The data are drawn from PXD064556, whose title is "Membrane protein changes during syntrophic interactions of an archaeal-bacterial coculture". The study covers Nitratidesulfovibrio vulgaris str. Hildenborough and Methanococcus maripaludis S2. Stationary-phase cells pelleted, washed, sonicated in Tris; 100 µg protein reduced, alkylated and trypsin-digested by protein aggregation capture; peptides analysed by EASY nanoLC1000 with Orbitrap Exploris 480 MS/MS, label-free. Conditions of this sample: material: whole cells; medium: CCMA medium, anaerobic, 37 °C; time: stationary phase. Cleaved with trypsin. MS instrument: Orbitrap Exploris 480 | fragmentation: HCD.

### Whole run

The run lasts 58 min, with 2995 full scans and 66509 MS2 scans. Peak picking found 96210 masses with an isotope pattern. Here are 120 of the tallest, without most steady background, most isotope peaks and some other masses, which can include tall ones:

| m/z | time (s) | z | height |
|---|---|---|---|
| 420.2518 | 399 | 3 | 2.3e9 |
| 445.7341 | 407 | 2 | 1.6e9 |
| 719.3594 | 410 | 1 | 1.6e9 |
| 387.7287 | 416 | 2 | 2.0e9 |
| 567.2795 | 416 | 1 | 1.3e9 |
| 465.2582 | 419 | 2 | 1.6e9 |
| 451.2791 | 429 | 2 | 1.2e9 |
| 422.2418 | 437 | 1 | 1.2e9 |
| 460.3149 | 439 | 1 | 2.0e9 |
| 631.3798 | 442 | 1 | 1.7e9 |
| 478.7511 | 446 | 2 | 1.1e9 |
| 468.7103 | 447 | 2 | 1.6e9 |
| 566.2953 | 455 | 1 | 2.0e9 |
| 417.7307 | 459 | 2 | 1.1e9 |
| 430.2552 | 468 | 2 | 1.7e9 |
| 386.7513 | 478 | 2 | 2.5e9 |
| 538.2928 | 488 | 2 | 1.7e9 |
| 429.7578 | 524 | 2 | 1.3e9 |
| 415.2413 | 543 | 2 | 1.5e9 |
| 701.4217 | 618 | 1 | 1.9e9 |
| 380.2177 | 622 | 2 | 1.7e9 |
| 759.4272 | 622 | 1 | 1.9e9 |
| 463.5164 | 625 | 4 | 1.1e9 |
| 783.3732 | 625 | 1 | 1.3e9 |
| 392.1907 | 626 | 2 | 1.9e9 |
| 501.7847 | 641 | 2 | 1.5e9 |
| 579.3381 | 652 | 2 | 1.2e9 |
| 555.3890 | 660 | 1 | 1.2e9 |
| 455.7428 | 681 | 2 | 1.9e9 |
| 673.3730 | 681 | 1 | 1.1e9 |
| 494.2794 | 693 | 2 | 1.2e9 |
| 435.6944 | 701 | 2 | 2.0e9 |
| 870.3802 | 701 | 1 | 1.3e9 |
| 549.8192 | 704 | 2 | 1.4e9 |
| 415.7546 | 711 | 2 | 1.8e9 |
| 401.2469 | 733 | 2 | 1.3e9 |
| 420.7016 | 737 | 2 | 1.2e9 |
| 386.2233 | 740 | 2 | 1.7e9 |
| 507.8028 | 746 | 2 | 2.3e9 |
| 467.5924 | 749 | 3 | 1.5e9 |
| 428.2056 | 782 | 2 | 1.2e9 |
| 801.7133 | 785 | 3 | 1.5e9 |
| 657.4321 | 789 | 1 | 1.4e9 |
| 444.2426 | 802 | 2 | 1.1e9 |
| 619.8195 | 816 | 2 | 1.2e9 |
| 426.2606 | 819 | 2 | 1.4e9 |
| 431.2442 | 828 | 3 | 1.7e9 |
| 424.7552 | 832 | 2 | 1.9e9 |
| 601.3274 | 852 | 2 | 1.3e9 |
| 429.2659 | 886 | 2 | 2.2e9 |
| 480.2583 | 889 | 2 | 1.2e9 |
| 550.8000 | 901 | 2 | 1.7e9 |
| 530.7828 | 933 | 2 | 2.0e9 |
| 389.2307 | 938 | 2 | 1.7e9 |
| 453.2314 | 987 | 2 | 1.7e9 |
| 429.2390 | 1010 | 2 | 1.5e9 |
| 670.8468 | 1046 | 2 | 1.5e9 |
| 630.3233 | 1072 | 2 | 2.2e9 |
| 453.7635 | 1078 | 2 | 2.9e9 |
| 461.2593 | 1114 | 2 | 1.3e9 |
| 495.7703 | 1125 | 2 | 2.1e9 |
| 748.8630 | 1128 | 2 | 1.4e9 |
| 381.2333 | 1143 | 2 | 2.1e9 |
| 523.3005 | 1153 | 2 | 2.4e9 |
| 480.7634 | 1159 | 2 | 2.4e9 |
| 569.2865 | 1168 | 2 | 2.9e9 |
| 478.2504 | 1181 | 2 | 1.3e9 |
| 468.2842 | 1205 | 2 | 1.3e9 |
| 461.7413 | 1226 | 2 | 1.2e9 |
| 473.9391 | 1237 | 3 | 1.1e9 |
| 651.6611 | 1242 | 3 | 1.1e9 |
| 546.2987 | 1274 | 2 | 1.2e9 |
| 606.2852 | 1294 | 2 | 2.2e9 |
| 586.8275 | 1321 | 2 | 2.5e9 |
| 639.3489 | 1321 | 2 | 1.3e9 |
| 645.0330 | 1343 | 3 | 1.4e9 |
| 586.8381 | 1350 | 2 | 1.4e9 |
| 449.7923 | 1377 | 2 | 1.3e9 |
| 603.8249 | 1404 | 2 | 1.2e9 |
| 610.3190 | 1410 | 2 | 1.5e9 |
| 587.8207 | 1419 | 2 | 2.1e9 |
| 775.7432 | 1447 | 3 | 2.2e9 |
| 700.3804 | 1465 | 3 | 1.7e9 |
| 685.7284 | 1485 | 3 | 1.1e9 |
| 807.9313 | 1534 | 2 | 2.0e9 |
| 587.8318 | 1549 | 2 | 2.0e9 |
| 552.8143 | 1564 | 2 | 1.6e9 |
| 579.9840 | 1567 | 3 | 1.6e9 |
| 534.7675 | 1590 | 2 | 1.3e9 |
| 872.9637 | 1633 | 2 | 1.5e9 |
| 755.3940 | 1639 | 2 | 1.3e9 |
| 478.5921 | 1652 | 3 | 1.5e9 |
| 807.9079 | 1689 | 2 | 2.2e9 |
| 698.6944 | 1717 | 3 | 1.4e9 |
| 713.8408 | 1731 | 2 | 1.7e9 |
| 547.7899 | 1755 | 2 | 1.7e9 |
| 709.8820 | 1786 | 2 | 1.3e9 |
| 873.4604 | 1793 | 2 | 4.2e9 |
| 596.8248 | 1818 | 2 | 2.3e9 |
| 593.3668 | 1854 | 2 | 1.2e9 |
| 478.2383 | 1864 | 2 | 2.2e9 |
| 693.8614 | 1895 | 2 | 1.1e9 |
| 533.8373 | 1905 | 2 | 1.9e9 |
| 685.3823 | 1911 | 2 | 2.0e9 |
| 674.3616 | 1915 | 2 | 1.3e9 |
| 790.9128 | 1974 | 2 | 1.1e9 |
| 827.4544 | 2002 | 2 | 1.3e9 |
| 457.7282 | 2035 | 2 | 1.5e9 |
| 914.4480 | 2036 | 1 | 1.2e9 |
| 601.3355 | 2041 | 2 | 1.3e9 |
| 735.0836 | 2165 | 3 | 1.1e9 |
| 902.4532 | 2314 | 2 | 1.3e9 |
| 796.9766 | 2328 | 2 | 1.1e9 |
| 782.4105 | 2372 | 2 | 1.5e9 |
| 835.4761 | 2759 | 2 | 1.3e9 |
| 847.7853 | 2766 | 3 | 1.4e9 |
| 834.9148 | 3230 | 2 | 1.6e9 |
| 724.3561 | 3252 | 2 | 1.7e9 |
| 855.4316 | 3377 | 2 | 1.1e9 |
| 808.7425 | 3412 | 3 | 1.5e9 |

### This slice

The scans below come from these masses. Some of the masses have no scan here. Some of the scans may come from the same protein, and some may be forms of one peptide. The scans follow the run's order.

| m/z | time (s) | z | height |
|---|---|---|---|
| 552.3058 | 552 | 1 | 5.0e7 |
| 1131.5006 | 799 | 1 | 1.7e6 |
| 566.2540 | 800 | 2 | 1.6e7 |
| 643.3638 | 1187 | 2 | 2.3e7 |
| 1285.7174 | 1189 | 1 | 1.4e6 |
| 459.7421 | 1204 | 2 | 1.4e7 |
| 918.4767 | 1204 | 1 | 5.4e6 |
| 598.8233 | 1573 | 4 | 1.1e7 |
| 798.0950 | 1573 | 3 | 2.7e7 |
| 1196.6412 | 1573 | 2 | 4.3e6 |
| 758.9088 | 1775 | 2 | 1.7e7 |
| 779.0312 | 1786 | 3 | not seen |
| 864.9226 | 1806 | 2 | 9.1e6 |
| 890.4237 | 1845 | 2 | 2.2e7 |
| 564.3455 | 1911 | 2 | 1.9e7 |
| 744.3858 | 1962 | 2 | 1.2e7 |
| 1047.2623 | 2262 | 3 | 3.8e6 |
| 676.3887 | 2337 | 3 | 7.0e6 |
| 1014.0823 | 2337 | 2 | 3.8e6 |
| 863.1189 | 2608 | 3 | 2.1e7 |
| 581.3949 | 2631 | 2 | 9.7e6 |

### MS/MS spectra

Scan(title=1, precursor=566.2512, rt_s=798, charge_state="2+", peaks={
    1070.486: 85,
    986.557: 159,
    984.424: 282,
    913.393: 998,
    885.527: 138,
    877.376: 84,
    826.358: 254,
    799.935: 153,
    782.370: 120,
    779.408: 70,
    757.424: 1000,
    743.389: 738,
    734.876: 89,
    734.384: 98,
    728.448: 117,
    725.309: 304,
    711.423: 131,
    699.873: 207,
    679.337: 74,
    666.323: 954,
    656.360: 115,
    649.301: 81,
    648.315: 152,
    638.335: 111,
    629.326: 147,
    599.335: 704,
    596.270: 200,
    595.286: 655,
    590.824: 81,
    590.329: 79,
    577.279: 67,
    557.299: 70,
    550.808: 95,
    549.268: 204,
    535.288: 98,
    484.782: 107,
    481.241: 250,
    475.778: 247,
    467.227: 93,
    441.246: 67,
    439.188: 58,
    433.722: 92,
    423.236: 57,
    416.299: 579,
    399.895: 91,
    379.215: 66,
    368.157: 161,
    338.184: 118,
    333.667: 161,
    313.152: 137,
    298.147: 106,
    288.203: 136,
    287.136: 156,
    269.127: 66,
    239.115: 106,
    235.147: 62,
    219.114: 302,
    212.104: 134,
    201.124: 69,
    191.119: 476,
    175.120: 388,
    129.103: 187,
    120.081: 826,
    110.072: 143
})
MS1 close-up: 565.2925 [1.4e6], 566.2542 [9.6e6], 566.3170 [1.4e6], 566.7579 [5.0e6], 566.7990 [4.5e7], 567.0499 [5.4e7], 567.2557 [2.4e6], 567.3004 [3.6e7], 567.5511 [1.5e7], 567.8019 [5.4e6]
Match: FASTEEEYR, highly likely
Source protein: Formate-dependent phosphoribosylglycinamide formyltransferase (purT, Q72E56, Nitratidesulfovibrio vulgaris)
Peak annotations: 120.08: imm F | 175.12: y1 | 191.12: a2 | 219.11: b2 | 338.18: y2 | 467.23: y3 | 596.27: y4 | 725.31: y5 | 826.36: y6 | 913.39: y7 | 984.42: y8
Apparently also in the isolation window: HTELNALSSNPNTKPEDIRK (4+, m/z 566.80): 239.12: b2 | 368.16: b3 | 416.30: y3 | 481.24: b4 | 595.29: b5 | 666.32: b6 | 757.42: y6 | 779.41: b7

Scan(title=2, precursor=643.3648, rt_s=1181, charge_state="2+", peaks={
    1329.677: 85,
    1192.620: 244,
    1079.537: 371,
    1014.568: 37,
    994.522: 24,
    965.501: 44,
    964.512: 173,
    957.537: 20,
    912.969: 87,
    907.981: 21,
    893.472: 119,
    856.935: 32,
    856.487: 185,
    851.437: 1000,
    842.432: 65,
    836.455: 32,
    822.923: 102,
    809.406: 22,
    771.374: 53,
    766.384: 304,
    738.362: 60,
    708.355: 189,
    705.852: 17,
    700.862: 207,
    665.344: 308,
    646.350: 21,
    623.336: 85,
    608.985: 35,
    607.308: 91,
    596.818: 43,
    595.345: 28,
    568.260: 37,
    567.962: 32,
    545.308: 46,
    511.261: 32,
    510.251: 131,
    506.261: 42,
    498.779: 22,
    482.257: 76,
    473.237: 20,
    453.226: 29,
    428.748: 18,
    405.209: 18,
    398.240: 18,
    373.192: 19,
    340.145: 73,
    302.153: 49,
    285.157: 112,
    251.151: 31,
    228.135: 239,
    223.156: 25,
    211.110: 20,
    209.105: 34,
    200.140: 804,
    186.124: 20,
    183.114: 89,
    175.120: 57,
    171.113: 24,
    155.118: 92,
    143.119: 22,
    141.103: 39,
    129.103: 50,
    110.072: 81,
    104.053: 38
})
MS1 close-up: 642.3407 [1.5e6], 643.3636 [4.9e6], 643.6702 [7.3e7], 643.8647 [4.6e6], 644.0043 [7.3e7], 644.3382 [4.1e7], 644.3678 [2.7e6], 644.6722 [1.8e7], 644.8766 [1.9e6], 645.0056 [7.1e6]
Match: ASIGTPLTPTATR, highly likely
Source protein: Formate-dependent phosphoribosylglycinamide formyltransferase (purT, Q72E56, Nitratidesulfovibrio vulgaris)
Peak annotations: 175.12: y1 | 428.75: y8++ | 498.78: y10-H2O++ | 545.31: y5 | 646.35: y6 | 856.49: y8 | 957.54: y9 | 1014.57: y10
Apparently also in the isolation window: NIGIMAHIDAGKTTTTER (3+, m/z 643.67): 228.14: b2 | 285.16: b3 | 398.24: b4 | 405.21: y3 | 506.26: y4 | 607.31: y5 | 708.36: y6 | 893.47: y8 | 964.51: y9 | 1079.54: y10 | 1192.62: y11 | 1329.68: y12

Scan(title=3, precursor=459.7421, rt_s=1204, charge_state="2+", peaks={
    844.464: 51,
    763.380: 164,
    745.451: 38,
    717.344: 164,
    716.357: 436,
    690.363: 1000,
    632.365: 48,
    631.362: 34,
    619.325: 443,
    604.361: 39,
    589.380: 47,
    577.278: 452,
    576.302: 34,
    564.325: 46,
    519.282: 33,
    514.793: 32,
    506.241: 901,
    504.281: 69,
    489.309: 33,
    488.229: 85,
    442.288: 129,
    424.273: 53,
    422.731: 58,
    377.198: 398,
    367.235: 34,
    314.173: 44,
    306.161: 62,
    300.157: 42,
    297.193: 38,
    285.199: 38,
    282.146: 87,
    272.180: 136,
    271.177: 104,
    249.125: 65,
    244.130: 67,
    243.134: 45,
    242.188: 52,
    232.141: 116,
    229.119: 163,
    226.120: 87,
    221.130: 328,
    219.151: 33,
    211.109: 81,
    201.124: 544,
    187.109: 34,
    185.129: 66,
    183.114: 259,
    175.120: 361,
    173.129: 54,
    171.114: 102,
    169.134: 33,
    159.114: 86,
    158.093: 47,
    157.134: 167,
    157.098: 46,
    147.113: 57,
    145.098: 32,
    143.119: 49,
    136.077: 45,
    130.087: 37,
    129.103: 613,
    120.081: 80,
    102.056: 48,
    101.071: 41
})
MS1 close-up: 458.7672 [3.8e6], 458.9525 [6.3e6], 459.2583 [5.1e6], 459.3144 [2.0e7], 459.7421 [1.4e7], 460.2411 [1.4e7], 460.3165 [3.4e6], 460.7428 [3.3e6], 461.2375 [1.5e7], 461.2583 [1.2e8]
Match: EVALEAMR, almost certain
Source protein: Formate-dependent phosphoribosylglycinamide formyltransferase (purT, Q72E56, Nitratidesulfovibrio vulgaris)
Peak annotations: 102.06: a1 | 143.12: int VA-CO | 157.13: int AL-CO | 158.09: y1-NH3 | 171.11: int VA | 175.12: y1 | 185.13: int AL | 201.12: a2 | 211.11: b2-H2O | 229.12: b2 | 243.13: int LE | 282.15: b3-H2O | 300.16: b3 | 306.16: y2 | 314.17: int ALE | 377.20: y3 | 488.23: y4-H2O | 506.24: y4 | 619.33: y5 | 690.36: y6

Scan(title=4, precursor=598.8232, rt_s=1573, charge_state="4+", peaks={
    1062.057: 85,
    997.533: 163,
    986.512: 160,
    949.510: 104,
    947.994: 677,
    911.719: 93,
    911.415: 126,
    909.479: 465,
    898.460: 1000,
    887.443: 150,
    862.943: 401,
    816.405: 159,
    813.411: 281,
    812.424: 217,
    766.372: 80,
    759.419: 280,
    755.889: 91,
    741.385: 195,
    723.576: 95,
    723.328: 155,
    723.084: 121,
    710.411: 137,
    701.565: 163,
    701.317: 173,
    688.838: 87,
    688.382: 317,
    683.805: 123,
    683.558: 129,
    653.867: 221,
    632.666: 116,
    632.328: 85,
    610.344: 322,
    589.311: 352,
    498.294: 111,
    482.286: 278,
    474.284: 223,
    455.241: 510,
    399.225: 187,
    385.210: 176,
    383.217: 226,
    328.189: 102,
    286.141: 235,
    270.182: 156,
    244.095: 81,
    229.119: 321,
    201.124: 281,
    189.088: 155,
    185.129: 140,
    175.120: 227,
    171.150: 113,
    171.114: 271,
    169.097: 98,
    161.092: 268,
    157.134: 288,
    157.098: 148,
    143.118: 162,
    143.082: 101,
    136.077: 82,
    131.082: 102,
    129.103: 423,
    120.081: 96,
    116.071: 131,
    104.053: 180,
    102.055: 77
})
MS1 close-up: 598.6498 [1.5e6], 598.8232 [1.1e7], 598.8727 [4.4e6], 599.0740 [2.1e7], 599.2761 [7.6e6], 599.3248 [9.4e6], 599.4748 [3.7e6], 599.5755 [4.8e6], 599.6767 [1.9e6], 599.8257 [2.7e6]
Match: LGVEVVAVDRYPNAPAMQVAHR, almost certain
Source protein: Formate-dependent phosphoribosylglycinamide formyltransferase (purT, Q72E56, Nitratidesulfovibrio vulgaris)
Peak annotations: 102.06: imm E | 104.05: imm M | 129.10: int GV-CO | 136.08: imm Y | 143.12: a2 | 157.10: int GV | 169.10: int AP | 171.11: b2 | 175.12: y1 | 201.12: int VE-CO | 229.12: int VE | 270.18: b3 | 286.14: int GVE | 328.19: int VEV | 383.22: y3 | 385.21: int GVEV | 399.23: b4 | 455.24: y8++ | 482.29: y4 | 498.29: b5 | 610.34: y5 | 632.33: y17+++ | 632.67: y17+++ isotope | 741.39: y6 | 755.89: y13++ | 812.42: y7 | 813.41: y14++ | 862.94: y15++ | 898.46: y16++ | 909.48: y8 | 947.99: y17++ | 997.53: y18++ | 1062.06: y19++

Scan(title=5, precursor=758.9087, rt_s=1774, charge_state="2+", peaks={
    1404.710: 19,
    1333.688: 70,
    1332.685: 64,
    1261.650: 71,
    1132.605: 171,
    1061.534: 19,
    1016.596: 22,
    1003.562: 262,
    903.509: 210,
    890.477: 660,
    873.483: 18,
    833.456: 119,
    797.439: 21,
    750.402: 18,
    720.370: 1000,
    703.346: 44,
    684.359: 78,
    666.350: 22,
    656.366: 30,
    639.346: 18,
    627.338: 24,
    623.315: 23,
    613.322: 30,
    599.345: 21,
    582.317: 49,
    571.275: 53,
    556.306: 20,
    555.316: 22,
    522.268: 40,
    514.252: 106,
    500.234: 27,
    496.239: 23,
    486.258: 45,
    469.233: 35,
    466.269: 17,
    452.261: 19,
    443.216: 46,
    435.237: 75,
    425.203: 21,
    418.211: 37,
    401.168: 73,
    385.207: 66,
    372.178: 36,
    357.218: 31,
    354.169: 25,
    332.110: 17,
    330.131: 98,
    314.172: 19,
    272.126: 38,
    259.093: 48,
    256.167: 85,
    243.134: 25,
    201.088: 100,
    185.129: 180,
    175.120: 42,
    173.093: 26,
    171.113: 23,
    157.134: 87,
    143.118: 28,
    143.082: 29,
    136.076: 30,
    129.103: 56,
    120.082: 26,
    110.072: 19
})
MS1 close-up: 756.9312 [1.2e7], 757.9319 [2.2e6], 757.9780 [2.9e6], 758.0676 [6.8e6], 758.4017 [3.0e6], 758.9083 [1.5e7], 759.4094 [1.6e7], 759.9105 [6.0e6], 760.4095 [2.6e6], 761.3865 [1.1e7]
Match: LAAEELGLPTSPYR, almost certain
Source protein: Formate-dependent phosphoribosylglycinamide formyltransferase (purT, Q72E56, Nitratidesulfovibrio vulgaris)
Peak annotations: 136.08: imm Y | 143.08: int AA | 143.12: int LG-CO | 157.13: a2 | 171.11: int LG | 173.09: int AE-CO | 175.12: y1 | 185.13: b2 | 201.09: int AE | 243.13: int EL | 256.17: b3 | 259.09: int EE | 272.13: int AAE | 330.13: int AEE | 354.17: int EEL-H2O | 357.22: a4 | 372.18: int EEL | 385.21: b4 | 401.17: int AAEE | 418.21: y3-NH3 | 435.24: y3 | 443.22: int AEEL | 486.26: a5 | 496.24: b5-H2O | 514.25: b5 | 522.27: y4 | 599.35: a6 | 623.32: y5 | 627.34: b6 | 656.37: a7 | 666.35: b7-H2O | 684.36: b7 | 703.35: y6-NH3 | 720.37: y6 | 797.44: b8 | 833.46: y7 | 890.48: y8 | 1003.56: y9 | 1132.61: y10 | 1261.65: y11 | 1332.69: y12 | 1333.69: y12 isotope

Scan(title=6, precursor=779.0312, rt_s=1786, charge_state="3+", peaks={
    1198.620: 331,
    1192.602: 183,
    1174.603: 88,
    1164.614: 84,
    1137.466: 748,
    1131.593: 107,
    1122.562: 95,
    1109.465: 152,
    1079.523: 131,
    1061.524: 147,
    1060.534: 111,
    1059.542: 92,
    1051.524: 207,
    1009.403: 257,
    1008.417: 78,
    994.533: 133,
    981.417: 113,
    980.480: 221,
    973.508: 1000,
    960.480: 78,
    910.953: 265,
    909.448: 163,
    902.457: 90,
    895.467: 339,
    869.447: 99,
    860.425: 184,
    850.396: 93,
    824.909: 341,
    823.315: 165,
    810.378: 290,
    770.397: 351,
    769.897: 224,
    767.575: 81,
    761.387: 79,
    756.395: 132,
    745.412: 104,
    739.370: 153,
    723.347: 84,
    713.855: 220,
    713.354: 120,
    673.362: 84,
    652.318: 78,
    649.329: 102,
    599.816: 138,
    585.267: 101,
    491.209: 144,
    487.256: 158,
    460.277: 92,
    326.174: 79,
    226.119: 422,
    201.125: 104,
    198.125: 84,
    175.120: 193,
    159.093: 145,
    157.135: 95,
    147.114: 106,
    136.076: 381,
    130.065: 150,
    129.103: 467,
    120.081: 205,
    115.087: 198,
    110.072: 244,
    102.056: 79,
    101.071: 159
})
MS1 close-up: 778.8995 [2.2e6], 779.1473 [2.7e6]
Match: DGDYRESWQPQPMDAVALEK, highly likely
Source protein: Formate-dependent phosphoribosylglycinamide formyltransferase (purT, Q72E56, Nitratidesulfovibrio vulgaris)
Peak annotations: 101.07: imm Q | 102.06: imm E | 129.10: y1-H2O | 136.08: imm Y | 147.11: y1 | 159.09: imm W | 460.28: y4 | 487.26: y9++ | 599.82: y11++ | 745.41: y7 | 973.51: y9 | 981.42: a8 | 1009.40: b8 | 1109.47: a9 | 1137.47: b9 | 1198.62: y11

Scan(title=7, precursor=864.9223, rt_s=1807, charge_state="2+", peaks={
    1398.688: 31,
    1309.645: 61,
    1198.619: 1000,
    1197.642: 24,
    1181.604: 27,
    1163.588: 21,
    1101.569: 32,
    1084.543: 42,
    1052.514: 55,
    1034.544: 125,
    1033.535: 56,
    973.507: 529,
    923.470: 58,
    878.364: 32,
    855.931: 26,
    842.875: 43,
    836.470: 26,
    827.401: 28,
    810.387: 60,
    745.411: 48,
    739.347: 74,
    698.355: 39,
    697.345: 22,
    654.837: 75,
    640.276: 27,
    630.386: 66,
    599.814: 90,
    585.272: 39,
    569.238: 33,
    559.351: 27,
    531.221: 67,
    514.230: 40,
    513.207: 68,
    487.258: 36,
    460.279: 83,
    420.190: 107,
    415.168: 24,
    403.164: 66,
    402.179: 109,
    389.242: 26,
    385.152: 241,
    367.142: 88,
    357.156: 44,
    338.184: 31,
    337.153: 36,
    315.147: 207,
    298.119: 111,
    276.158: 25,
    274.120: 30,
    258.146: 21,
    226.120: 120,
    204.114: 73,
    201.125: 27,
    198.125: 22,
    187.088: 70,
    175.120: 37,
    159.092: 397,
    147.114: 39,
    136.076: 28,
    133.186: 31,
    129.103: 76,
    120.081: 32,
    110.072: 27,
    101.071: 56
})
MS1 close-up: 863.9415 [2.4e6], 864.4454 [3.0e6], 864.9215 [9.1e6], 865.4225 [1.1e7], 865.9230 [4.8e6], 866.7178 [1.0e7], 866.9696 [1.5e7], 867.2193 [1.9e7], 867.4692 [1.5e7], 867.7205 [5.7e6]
Against scan 6, the neutral mass is about 606.24 Da lighter. Shared peaks include that scan's y1, y4, y7, y9, y9++, y11 and y11++. Shifted by that mass: scan 6's b8 to 403.16 (b3 here), b9 to 531.22 (b4 here).
Match: ESWQPQPMDAVALEK, almost certain
Source protein: Formate-dependent phosphoribosylglycinamide formyltransferase (purT, Q72E56, Nitratidesulfovibrio vulgaris)
Peak annotations: 101.07: imm Q | 129.10: y1-H2O | 147.11: y1 | 159.09: imm W | 198.13: int QP-CO | 226.12: int QP | 258.15: y2-H2O | 274.12: int SW | 276.16: y2 | 315.15: int WQ | 385.15: b3-H2O | 389.24: y3 | 402.18: int SWQ | 403.16: b3 | 415.17: int PMDA | 460.28: y4 | 487.26: y9++ | 513.21: b4-H2O | 531.22: b4 | 559.35: y5 | 569.24: int PQPMD | 585.27: int PMDAVA | 599.81: y11++ | 630.39: y6 | 640.28: int PQPMDA | 654.84: y12-H2O++ | 745.41: y7 | 973.51: y9 | 1084.54: y10-NH3 | 1101.57: y10 | 1181.60: y11-NH3 | 1198.62: y11 | 1309.65: y12-NH3

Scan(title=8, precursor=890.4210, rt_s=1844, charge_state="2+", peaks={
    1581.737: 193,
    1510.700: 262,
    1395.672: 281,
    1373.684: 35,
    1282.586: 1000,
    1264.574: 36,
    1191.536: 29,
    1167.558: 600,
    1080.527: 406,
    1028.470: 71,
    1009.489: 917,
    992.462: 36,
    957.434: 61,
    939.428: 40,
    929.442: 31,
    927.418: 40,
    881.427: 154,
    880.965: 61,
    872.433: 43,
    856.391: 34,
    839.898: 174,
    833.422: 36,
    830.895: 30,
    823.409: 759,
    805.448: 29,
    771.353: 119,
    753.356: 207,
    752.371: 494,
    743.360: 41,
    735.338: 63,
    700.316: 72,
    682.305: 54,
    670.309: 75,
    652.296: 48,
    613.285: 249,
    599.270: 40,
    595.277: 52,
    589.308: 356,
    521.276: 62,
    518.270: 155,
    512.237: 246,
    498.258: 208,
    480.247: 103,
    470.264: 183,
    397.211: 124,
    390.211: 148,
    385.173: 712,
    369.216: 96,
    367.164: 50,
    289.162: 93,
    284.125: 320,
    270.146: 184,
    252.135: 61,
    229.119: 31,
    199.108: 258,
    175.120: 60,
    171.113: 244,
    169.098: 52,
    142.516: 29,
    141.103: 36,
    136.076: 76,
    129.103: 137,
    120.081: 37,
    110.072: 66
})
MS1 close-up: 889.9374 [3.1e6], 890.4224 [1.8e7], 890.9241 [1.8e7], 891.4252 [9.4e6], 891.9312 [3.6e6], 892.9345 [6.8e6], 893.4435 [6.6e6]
Match: TPADIDSAWAYAQTGGR, almost certain
Source protein: Formate-dependent phosphoribosylglycinamide formyltransferase (purT, Q72E56, Nitratidesulfovibrio vulgaris)
Peak annotations: 136.08: imm Y | 141.10: int PA-CO | 169.10: int PA | 171.11: a2 | 175.12: y1 | 199.11: b2 | 229.12: int DI | 252.14: b3-H2O | 270.15: b3 | 284.13: int PAD | 289.16: y3 | 367.16: b4-H2O | 385.17: b4 | 390.21: y4 | 397.21: int PADI | 470.26: a5 | 480.25: b5-H2O | 498.26: b5 | 512.24: int PADID | 518.27: y5 | 589.31: y6 | 595.28: b6-H2O | 599.27: int PADIDS | 613.29: b6 | 682.31: b7-H2O | 700.32: b7 | 735.34: y7-NH3 | 743.36: a8 | 752.37: y7 | 771.35: b8 | 823.41: y8 | 830.90: y16-H2O++ | 839.90: y16++ | 929.44: a9 | 939.43: b9-H2O | 957.43: b9 | 992.46: y9-NH3 | 1009.49: y9 | 1028.47: b10 | 1080.53: y10 | 1167.56: y11 | 1191.54: b11 | 1264.57: y12-H2O | 1282.59: y12 | 1395.67: y13 | 1510.70: y14 | 1581.74: y15

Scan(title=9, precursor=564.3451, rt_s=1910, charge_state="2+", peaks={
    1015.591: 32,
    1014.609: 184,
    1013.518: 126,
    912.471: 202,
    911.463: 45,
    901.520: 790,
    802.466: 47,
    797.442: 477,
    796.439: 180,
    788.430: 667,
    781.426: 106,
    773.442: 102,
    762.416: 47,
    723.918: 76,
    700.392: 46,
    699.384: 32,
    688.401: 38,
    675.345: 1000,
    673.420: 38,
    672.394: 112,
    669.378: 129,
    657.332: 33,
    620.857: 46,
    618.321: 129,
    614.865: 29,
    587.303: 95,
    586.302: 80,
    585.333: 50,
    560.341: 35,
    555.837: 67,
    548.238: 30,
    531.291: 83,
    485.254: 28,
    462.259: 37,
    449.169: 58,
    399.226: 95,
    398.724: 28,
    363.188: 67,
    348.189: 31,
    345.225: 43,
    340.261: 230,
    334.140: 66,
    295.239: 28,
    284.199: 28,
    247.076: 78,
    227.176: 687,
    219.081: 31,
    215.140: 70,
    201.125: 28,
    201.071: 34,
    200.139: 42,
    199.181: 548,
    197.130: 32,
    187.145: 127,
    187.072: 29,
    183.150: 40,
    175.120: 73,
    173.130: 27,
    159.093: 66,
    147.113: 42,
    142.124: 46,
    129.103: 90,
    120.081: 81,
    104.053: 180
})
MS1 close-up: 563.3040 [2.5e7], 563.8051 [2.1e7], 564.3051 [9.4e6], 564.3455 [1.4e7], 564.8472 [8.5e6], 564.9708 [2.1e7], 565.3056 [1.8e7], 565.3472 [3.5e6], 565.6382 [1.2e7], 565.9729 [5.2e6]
Match: ILLLGSGELGR, almost certain
Source protein: Formate-dependent phosphoribosylglycinamide formyltransferase (purT, Q72E56, Nitratidesulfovibrio vulgaris)
Peak annotations: 175.12: y1 | 187.07: int GE | 199.18: a2 | 227.18: b2 | 284.20: int LLG | 340.26: b3 | 345.23: y3 | 531.29: y5 | 555.84: prec-NH3++ | 618.32: y6 | 657.33: y7-H2O | 675.35: y7 | 788.43: y8 | 901.52: y9
Apparently also in the isolation window: ITDPLTFYR (2+, m/z 563.30): 215.14: b2 | 485.25: y3 | 586.30: y4 | 699.38: y5 | 796.44: y6 | 911.46: y7

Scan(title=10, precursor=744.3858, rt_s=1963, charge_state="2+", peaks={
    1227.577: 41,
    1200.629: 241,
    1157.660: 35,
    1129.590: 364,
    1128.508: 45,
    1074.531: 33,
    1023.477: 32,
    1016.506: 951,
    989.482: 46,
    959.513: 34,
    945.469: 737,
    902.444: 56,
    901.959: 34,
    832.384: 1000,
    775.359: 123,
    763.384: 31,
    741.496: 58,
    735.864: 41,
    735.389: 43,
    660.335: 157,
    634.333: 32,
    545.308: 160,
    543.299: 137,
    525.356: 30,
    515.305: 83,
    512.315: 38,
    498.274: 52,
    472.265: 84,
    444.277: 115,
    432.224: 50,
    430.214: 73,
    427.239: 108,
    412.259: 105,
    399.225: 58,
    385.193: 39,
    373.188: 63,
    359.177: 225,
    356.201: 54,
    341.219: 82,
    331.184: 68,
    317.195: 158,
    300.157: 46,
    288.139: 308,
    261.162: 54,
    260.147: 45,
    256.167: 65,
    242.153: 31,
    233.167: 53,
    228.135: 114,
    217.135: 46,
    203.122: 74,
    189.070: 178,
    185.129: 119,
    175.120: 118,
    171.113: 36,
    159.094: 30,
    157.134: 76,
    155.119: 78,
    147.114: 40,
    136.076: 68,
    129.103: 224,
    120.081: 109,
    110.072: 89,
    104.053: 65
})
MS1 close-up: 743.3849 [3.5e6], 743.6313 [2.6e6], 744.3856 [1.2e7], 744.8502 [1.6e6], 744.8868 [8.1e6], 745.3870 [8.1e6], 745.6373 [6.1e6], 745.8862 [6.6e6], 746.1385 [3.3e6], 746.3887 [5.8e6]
Match: MGVALALGDDIDAAR, almost certain
Source protein: Formate-dependent phosphoribosylglycinamide formyltransferase (purT, Q72E56, Nitratidesulfovibrio vulgaris)
Peak annotations: 104.05: imm M | 157.13: int AL-CO | 171.11: int VA | 175.12: y1 | 185.13: int AL | 189.07: b2 | 228.14: int GVA | 242.15: int ALG | 256.17: int ALA | 260.15: a3 | 288.14: b3 | 300.16: int IDA | 317.20: y3 | 331.18: a4 | 341.22: int GVAL | 359.18: b4 | 432.22: y4 | 472.27: b5 | 515.31: a6 | 543.30: b6 | 545.31: y5 | 660.34: y6 | 735.86: prec-NH3++ | 775.36: y7 | 832.38: y8 | 945.47: y9 | 1016.51: y10 | 1129.59: y11 | 1200.63: y12

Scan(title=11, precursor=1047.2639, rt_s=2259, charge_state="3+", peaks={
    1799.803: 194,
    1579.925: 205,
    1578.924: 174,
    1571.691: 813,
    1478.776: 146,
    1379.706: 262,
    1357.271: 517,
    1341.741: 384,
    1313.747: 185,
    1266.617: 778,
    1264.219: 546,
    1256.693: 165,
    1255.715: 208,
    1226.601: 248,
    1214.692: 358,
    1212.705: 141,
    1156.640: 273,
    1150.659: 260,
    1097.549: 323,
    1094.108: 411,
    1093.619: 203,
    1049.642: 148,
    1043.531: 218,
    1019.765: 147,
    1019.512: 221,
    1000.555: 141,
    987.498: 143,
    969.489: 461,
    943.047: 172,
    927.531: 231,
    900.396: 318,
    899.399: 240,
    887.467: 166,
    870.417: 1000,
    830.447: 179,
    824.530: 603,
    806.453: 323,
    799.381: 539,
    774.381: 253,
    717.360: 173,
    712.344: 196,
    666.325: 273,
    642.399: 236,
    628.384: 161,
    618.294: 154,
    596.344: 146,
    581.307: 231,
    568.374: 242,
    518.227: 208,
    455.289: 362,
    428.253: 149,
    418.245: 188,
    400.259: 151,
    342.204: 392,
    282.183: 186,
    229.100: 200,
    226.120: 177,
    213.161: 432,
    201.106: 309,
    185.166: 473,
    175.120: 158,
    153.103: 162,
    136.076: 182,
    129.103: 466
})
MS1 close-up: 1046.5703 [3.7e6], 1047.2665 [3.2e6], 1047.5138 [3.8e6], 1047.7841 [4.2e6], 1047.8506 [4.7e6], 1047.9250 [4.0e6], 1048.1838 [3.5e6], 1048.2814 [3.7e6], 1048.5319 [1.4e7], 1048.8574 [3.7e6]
Match: GLTGVSVVQITGGSPHAPLLVGTAGEVPVIASR, highly likely
Source protein: Mce/MlaD domain-containing protein (DVU_0610, Q72EG8, Nitratidesulfovibrio vulgaris)
Peak annotations: 153.10: b2-H2O | 175.12: y1 | 400.26: a5 | 428.25: b5 | 596.34: b7-H2O | 642.40: y6 | 927.53: y9 | 943.05: b20++ | 1093.62: y23++ | 1156.64: y12 | 1255.72: y13 | 1256.69: b14 | 1578.92: y16 | 1579.93: y16 isotope

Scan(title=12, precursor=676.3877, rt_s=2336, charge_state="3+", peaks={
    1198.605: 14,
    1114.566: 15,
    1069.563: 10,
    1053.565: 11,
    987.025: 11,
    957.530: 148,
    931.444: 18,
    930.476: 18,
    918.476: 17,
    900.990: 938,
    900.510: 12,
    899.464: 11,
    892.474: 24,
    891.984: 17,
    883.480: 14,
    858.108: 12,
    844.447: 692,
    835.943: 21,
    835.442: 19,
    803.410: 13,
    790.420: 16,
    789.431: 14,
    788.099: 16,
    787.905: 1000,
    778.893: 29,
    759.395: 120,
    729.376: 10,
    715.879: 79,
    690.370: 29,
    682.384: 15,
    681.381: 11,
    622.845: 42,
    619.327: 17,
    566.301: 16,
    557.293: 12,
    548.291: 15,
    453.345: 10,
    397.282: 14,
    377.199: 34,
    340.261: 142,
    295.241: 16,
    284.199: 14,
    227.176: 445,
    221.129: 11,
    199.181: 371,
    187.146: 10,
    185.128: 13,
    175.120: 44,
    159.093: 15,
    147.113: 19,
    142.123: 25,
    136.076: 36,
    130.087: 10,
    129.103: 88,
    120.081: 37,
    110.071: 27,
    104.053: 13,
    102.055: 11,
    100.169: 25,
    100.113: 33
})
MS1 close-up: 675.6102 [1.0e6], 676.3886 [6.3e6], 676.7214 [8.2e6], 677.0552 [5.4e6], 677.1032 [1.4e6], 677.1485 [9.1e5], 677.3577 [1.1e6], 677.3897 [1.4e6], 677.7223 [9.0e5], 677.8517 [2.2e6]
Relative to scan 9, this peptide measures about 899.47 Da heavier. Recurring here: that scan's b2, b3 and y1.
Match: ILLLGSGELGREVALEAMR, almost certain
Source protein: Formate-dependent phosphoribosylglycinamide formyltransferase (purT, Q72E56, Nitratidesulfovibrio vulgaris)
Peak annotations: 102.06: imm E | 104.05: imm M | 175.12: y1 | 185.13: int AL | 199.18: a2 | 227.18: b2 | 284.20: int LLG | 340.26: b3 | 377.20: y3 | 397.28: int LLLG | 453.35: b4 | 557.29: y10-H2O++ | 566.30: y10++ | 619.33: y5 | 622.85: y11++ | 690.37: y6 | 715.88: y13++ | 759.40: y14++ | 778.89: y15-H2O++ | 787.91: y15++ | 789.43: y7 | 835.44: y16-H2O++ | 835.94: y16-H2O++ isotope | 844.45: y16++ | 891.98: y17-H2O++ | 892.47: y17-NH3++ | 900.99: y17++ | 918.48: y8 | 957.53: y18++ | 1114.57: y10-NH3

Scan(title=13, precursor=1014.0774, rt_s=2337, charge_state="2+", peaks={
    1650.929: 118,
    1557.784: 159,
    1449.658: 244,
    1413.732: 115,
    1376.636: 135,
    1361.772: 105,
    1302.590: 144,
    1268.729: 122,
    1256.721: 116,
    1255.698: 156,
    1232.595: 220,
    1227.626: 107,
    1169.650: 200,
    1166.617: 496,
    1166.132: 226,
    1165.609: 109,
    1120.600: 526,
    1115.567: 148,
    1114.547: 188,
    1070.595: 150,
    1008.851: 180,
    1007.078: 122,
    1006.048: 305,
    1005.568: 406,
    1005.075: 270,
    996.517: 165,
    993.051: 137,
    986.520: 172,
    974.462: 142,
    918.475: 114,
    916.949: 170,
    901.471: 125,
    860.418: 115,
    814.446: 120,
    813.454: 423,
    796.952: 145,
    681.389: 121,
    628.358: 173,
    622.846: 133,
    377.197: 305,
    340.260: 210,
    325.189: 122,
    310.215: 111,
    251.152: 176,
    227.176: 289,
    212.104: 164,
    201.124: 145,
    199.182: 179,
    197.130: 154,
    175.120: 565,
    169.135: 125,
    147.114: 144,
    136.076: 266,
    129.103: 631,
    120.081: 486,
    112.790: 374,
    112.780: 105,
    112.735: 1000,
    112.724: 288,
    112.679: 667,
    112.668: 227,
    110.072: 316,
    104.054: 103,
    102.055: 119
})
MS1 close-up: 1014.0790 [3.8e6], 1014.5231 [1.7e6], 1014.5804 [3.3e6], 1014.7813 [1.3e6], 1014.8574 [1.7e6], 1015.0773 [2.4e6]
Same neutral mass as scan 12, at another charge and at about the same time. The peaks in common include scan 12's b2, b3, y1, y3, y8 and y11++.
Match: ILLLGSGELGREVALEAMR, highly likely
Source protein: Formate-dependent phosphoribosylglycinamide formyltransferase (purT, Q72E56, Nitratidesulfovibrio vulgaris)
Peak annotations: 102.06: imm E | 104.05: imm M | 175.12: y1 | 199.18: a2 | 227.18: b2 | 340.26: b3 | 377.20: y3 | 622.85: y11++ | 918.48: y8 | 1005.08: prec-H2O++ | 1005.57: prec-NH3++ | 1413.73: y13-NH3 | 1557.78: y15-NH3 | 1650.93: b16

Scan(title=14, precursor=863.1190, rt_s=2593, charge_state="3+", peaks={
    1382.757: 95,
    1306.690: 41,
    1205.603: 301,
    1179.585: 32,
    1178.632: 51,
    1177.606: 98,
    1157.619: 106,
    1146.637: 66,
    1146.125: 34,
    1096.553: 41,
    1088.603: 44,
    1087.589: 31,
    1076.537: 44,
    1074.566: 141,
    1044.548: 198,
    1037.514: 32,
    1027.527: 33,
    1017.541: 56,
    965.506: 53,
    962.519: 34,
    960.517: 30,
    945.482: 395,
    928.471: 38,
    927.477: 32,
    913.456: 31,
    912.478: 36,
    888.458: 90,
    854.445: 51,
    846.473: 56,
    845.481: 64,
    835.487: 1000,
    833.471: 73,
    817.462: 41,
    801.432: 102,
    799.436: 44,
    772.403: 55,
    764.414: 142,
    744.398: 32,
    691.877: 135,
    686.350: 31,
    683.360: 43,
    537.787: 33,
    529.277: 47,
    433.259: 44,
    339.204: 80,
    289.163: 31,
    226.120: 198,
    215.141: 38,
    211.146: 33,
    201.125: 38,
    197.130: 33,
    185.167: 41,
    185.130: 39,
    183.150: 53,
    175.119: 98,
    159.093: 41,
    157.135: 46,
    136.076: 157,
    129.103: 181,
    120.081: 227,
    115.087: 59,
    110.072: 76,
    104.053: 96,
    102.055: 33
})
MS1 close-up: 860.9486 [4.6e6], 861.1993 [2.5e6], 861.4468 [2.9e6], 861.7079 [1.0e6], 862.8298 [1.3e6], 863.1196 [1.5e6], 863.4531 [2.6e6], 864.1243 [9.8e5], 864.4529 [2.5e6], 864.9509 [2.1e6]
Match: ASRLEELFAGMPQLVGSGNELVNR, almost certain
Source protein: Mce/MlaD domain-containing protein (DVU_0610, Q72EG8, Nitratidesulfovibrio vulgaris)
Peak annotations: 102.06: imm E | 104.05: imm M | 120.08: imm F | 175.12: y1 | 226.12: int PQ | 289.16: y2 | 339.20: int PQL | 529.28: b10-NH3++ | 537.79: b10++ | 683.36: y13-NH3++ | 686.35: b6 | 691.88: y13++ | 744.40: y6 | 772.40: b14++ | 799.44: b7 | 801.43: y7 | 888.46: y8 | 927.48: y9-H2O | 945.48: y9 | 1017.54: b9 | 1027.53: y10-NH3 | 1044.55: y10 | 1074.57: b10 | 1177.61: a11 | 1205.60: b11 | 1382.76: y13

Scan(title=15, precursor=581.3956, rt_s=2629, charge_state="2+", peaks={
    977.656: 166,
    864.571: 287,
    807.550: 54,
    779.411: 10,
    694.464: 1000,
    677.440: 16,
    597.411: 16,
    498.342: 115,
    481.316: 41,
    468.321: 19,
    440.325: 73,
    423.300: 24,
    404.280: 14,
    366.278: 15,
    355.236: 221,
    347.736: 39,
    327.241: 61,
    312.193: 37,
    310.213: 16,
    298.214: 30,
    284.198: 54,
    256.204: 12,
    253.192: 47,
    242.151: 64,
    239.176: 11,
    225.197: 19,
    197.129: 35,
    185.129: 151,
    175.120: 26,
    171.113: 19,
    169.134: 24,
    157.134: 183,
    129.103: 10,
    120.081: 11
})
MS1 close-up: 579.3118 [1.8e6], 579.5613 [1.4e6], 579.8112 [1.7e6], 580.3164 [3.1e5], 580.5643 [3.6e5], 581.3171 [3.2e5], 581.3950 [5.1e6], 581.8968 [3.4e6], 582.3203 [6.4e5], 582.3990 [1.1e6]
Match: AILGLPVPLLR, almost certain
Source protein: Formate-dependent phosphoribosylglycinamide formyltransferase (purT, Q72E56, Nitratidesulfovibrio vulgaris)
Peak annotations: 157.13: a2 | 169.13: int PV-CO | 171.11: int LG | 175.12: y1 | 185.13: b2 | 197.13: int PV | 284.20: int ILG | 298.21: b3 | 310.21: int LPV | 327.24: a4 | 347.74: y6++ | 355.24: b4 | 404.28: y7++ | 423.30: int VPLL | 440.33: a5 | 468.32: b5 | 481.32: y4-NH3 | 498.34: y4 | 597.41: y5 | 677.44: y6-NH3 | 694.46: y6 | 807.55: y7 | 864.57: y8 | 977.66: y9

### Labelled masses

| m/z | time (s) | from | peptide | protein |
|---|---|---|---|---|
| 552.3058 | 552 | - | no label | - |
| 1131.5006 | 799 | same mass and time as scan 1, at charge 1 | FASTEEEYR | purT |
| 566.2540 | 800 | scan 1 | FASTEEEYR | purT |
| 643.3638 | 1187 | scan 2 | ASIGTPLTPTATR | purT |
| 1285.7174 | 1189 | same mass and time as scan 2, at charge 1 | ASIGTPLTPTATR | purT |
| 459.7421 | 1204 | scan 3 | EVALEAMR | purT |
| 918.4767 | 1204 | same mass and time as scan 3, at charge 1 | EVALEAMR | purT |
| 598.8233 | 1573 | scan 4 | LGVEVVAVDRYPNAPAMQVAHR | purT |
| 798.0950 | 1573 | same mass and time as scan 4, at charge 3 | LGVEVVAVDRYPNAPAMQVAHR | purT |
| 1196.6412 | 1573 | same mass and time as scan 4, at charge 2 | LGVEVVAVDRYPNAPAMQVAHR | purT |
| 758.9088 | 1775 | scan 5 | LAAEELGLPTSPYR | purT |
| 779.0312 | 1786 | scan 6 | DGDYRESWQPQPMDAVALEK | purT |
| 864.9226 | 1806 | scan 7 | ESWQPQPMDAVALEK | purT |
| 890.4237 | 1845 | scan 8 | TPADIDSAWAYAQTGGR | purT |
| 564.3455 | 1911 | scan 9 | ILLLGSGELGR | purT |
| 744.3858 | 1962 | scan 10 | MGVALALGDDIDAAR | purT |
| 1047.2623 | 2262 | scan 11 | GLTGVSVVQITGGSPHAPLLVGTAGEVPVIASR | Mce/MlaD domain-containing protein (Q72EG8) |
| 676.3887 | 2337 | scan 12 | ILLLGSGELGREVALEAMR | purT |
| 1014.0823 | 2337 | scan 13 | ILLLGSGELGREVALEAMR | purT |
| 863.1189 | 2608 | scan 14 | ASRLEELFAGMPQLVGSGNELVNR | Mce/MlaD domain-containing protein (Q72EG8) |
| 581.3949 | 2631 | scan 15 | AILGLPVPLLR | purT |

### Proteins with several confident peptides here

- Scans 1, 2, 3, 4, 5, 6, 7, 8, 9, 10, 12, 13 and 15: 12 peptides of Formate-dependent phosphoribosylglycinamide formyltransferase (purT, Q72E56, Nitratidesulfovibrio vulgaris). These scans cover residues 2-55, 120-142, 170-186, 227-246, 306-316 and 365-379 of its 393 residues.
- Scans 11 and 14: 2 peptides of Mce/MlaD domain-containing protein (DVU_0610, Q72EG8, Nitratidesulfovibrio vulgaris). These scans cover residues 104-160 of its 306 residues.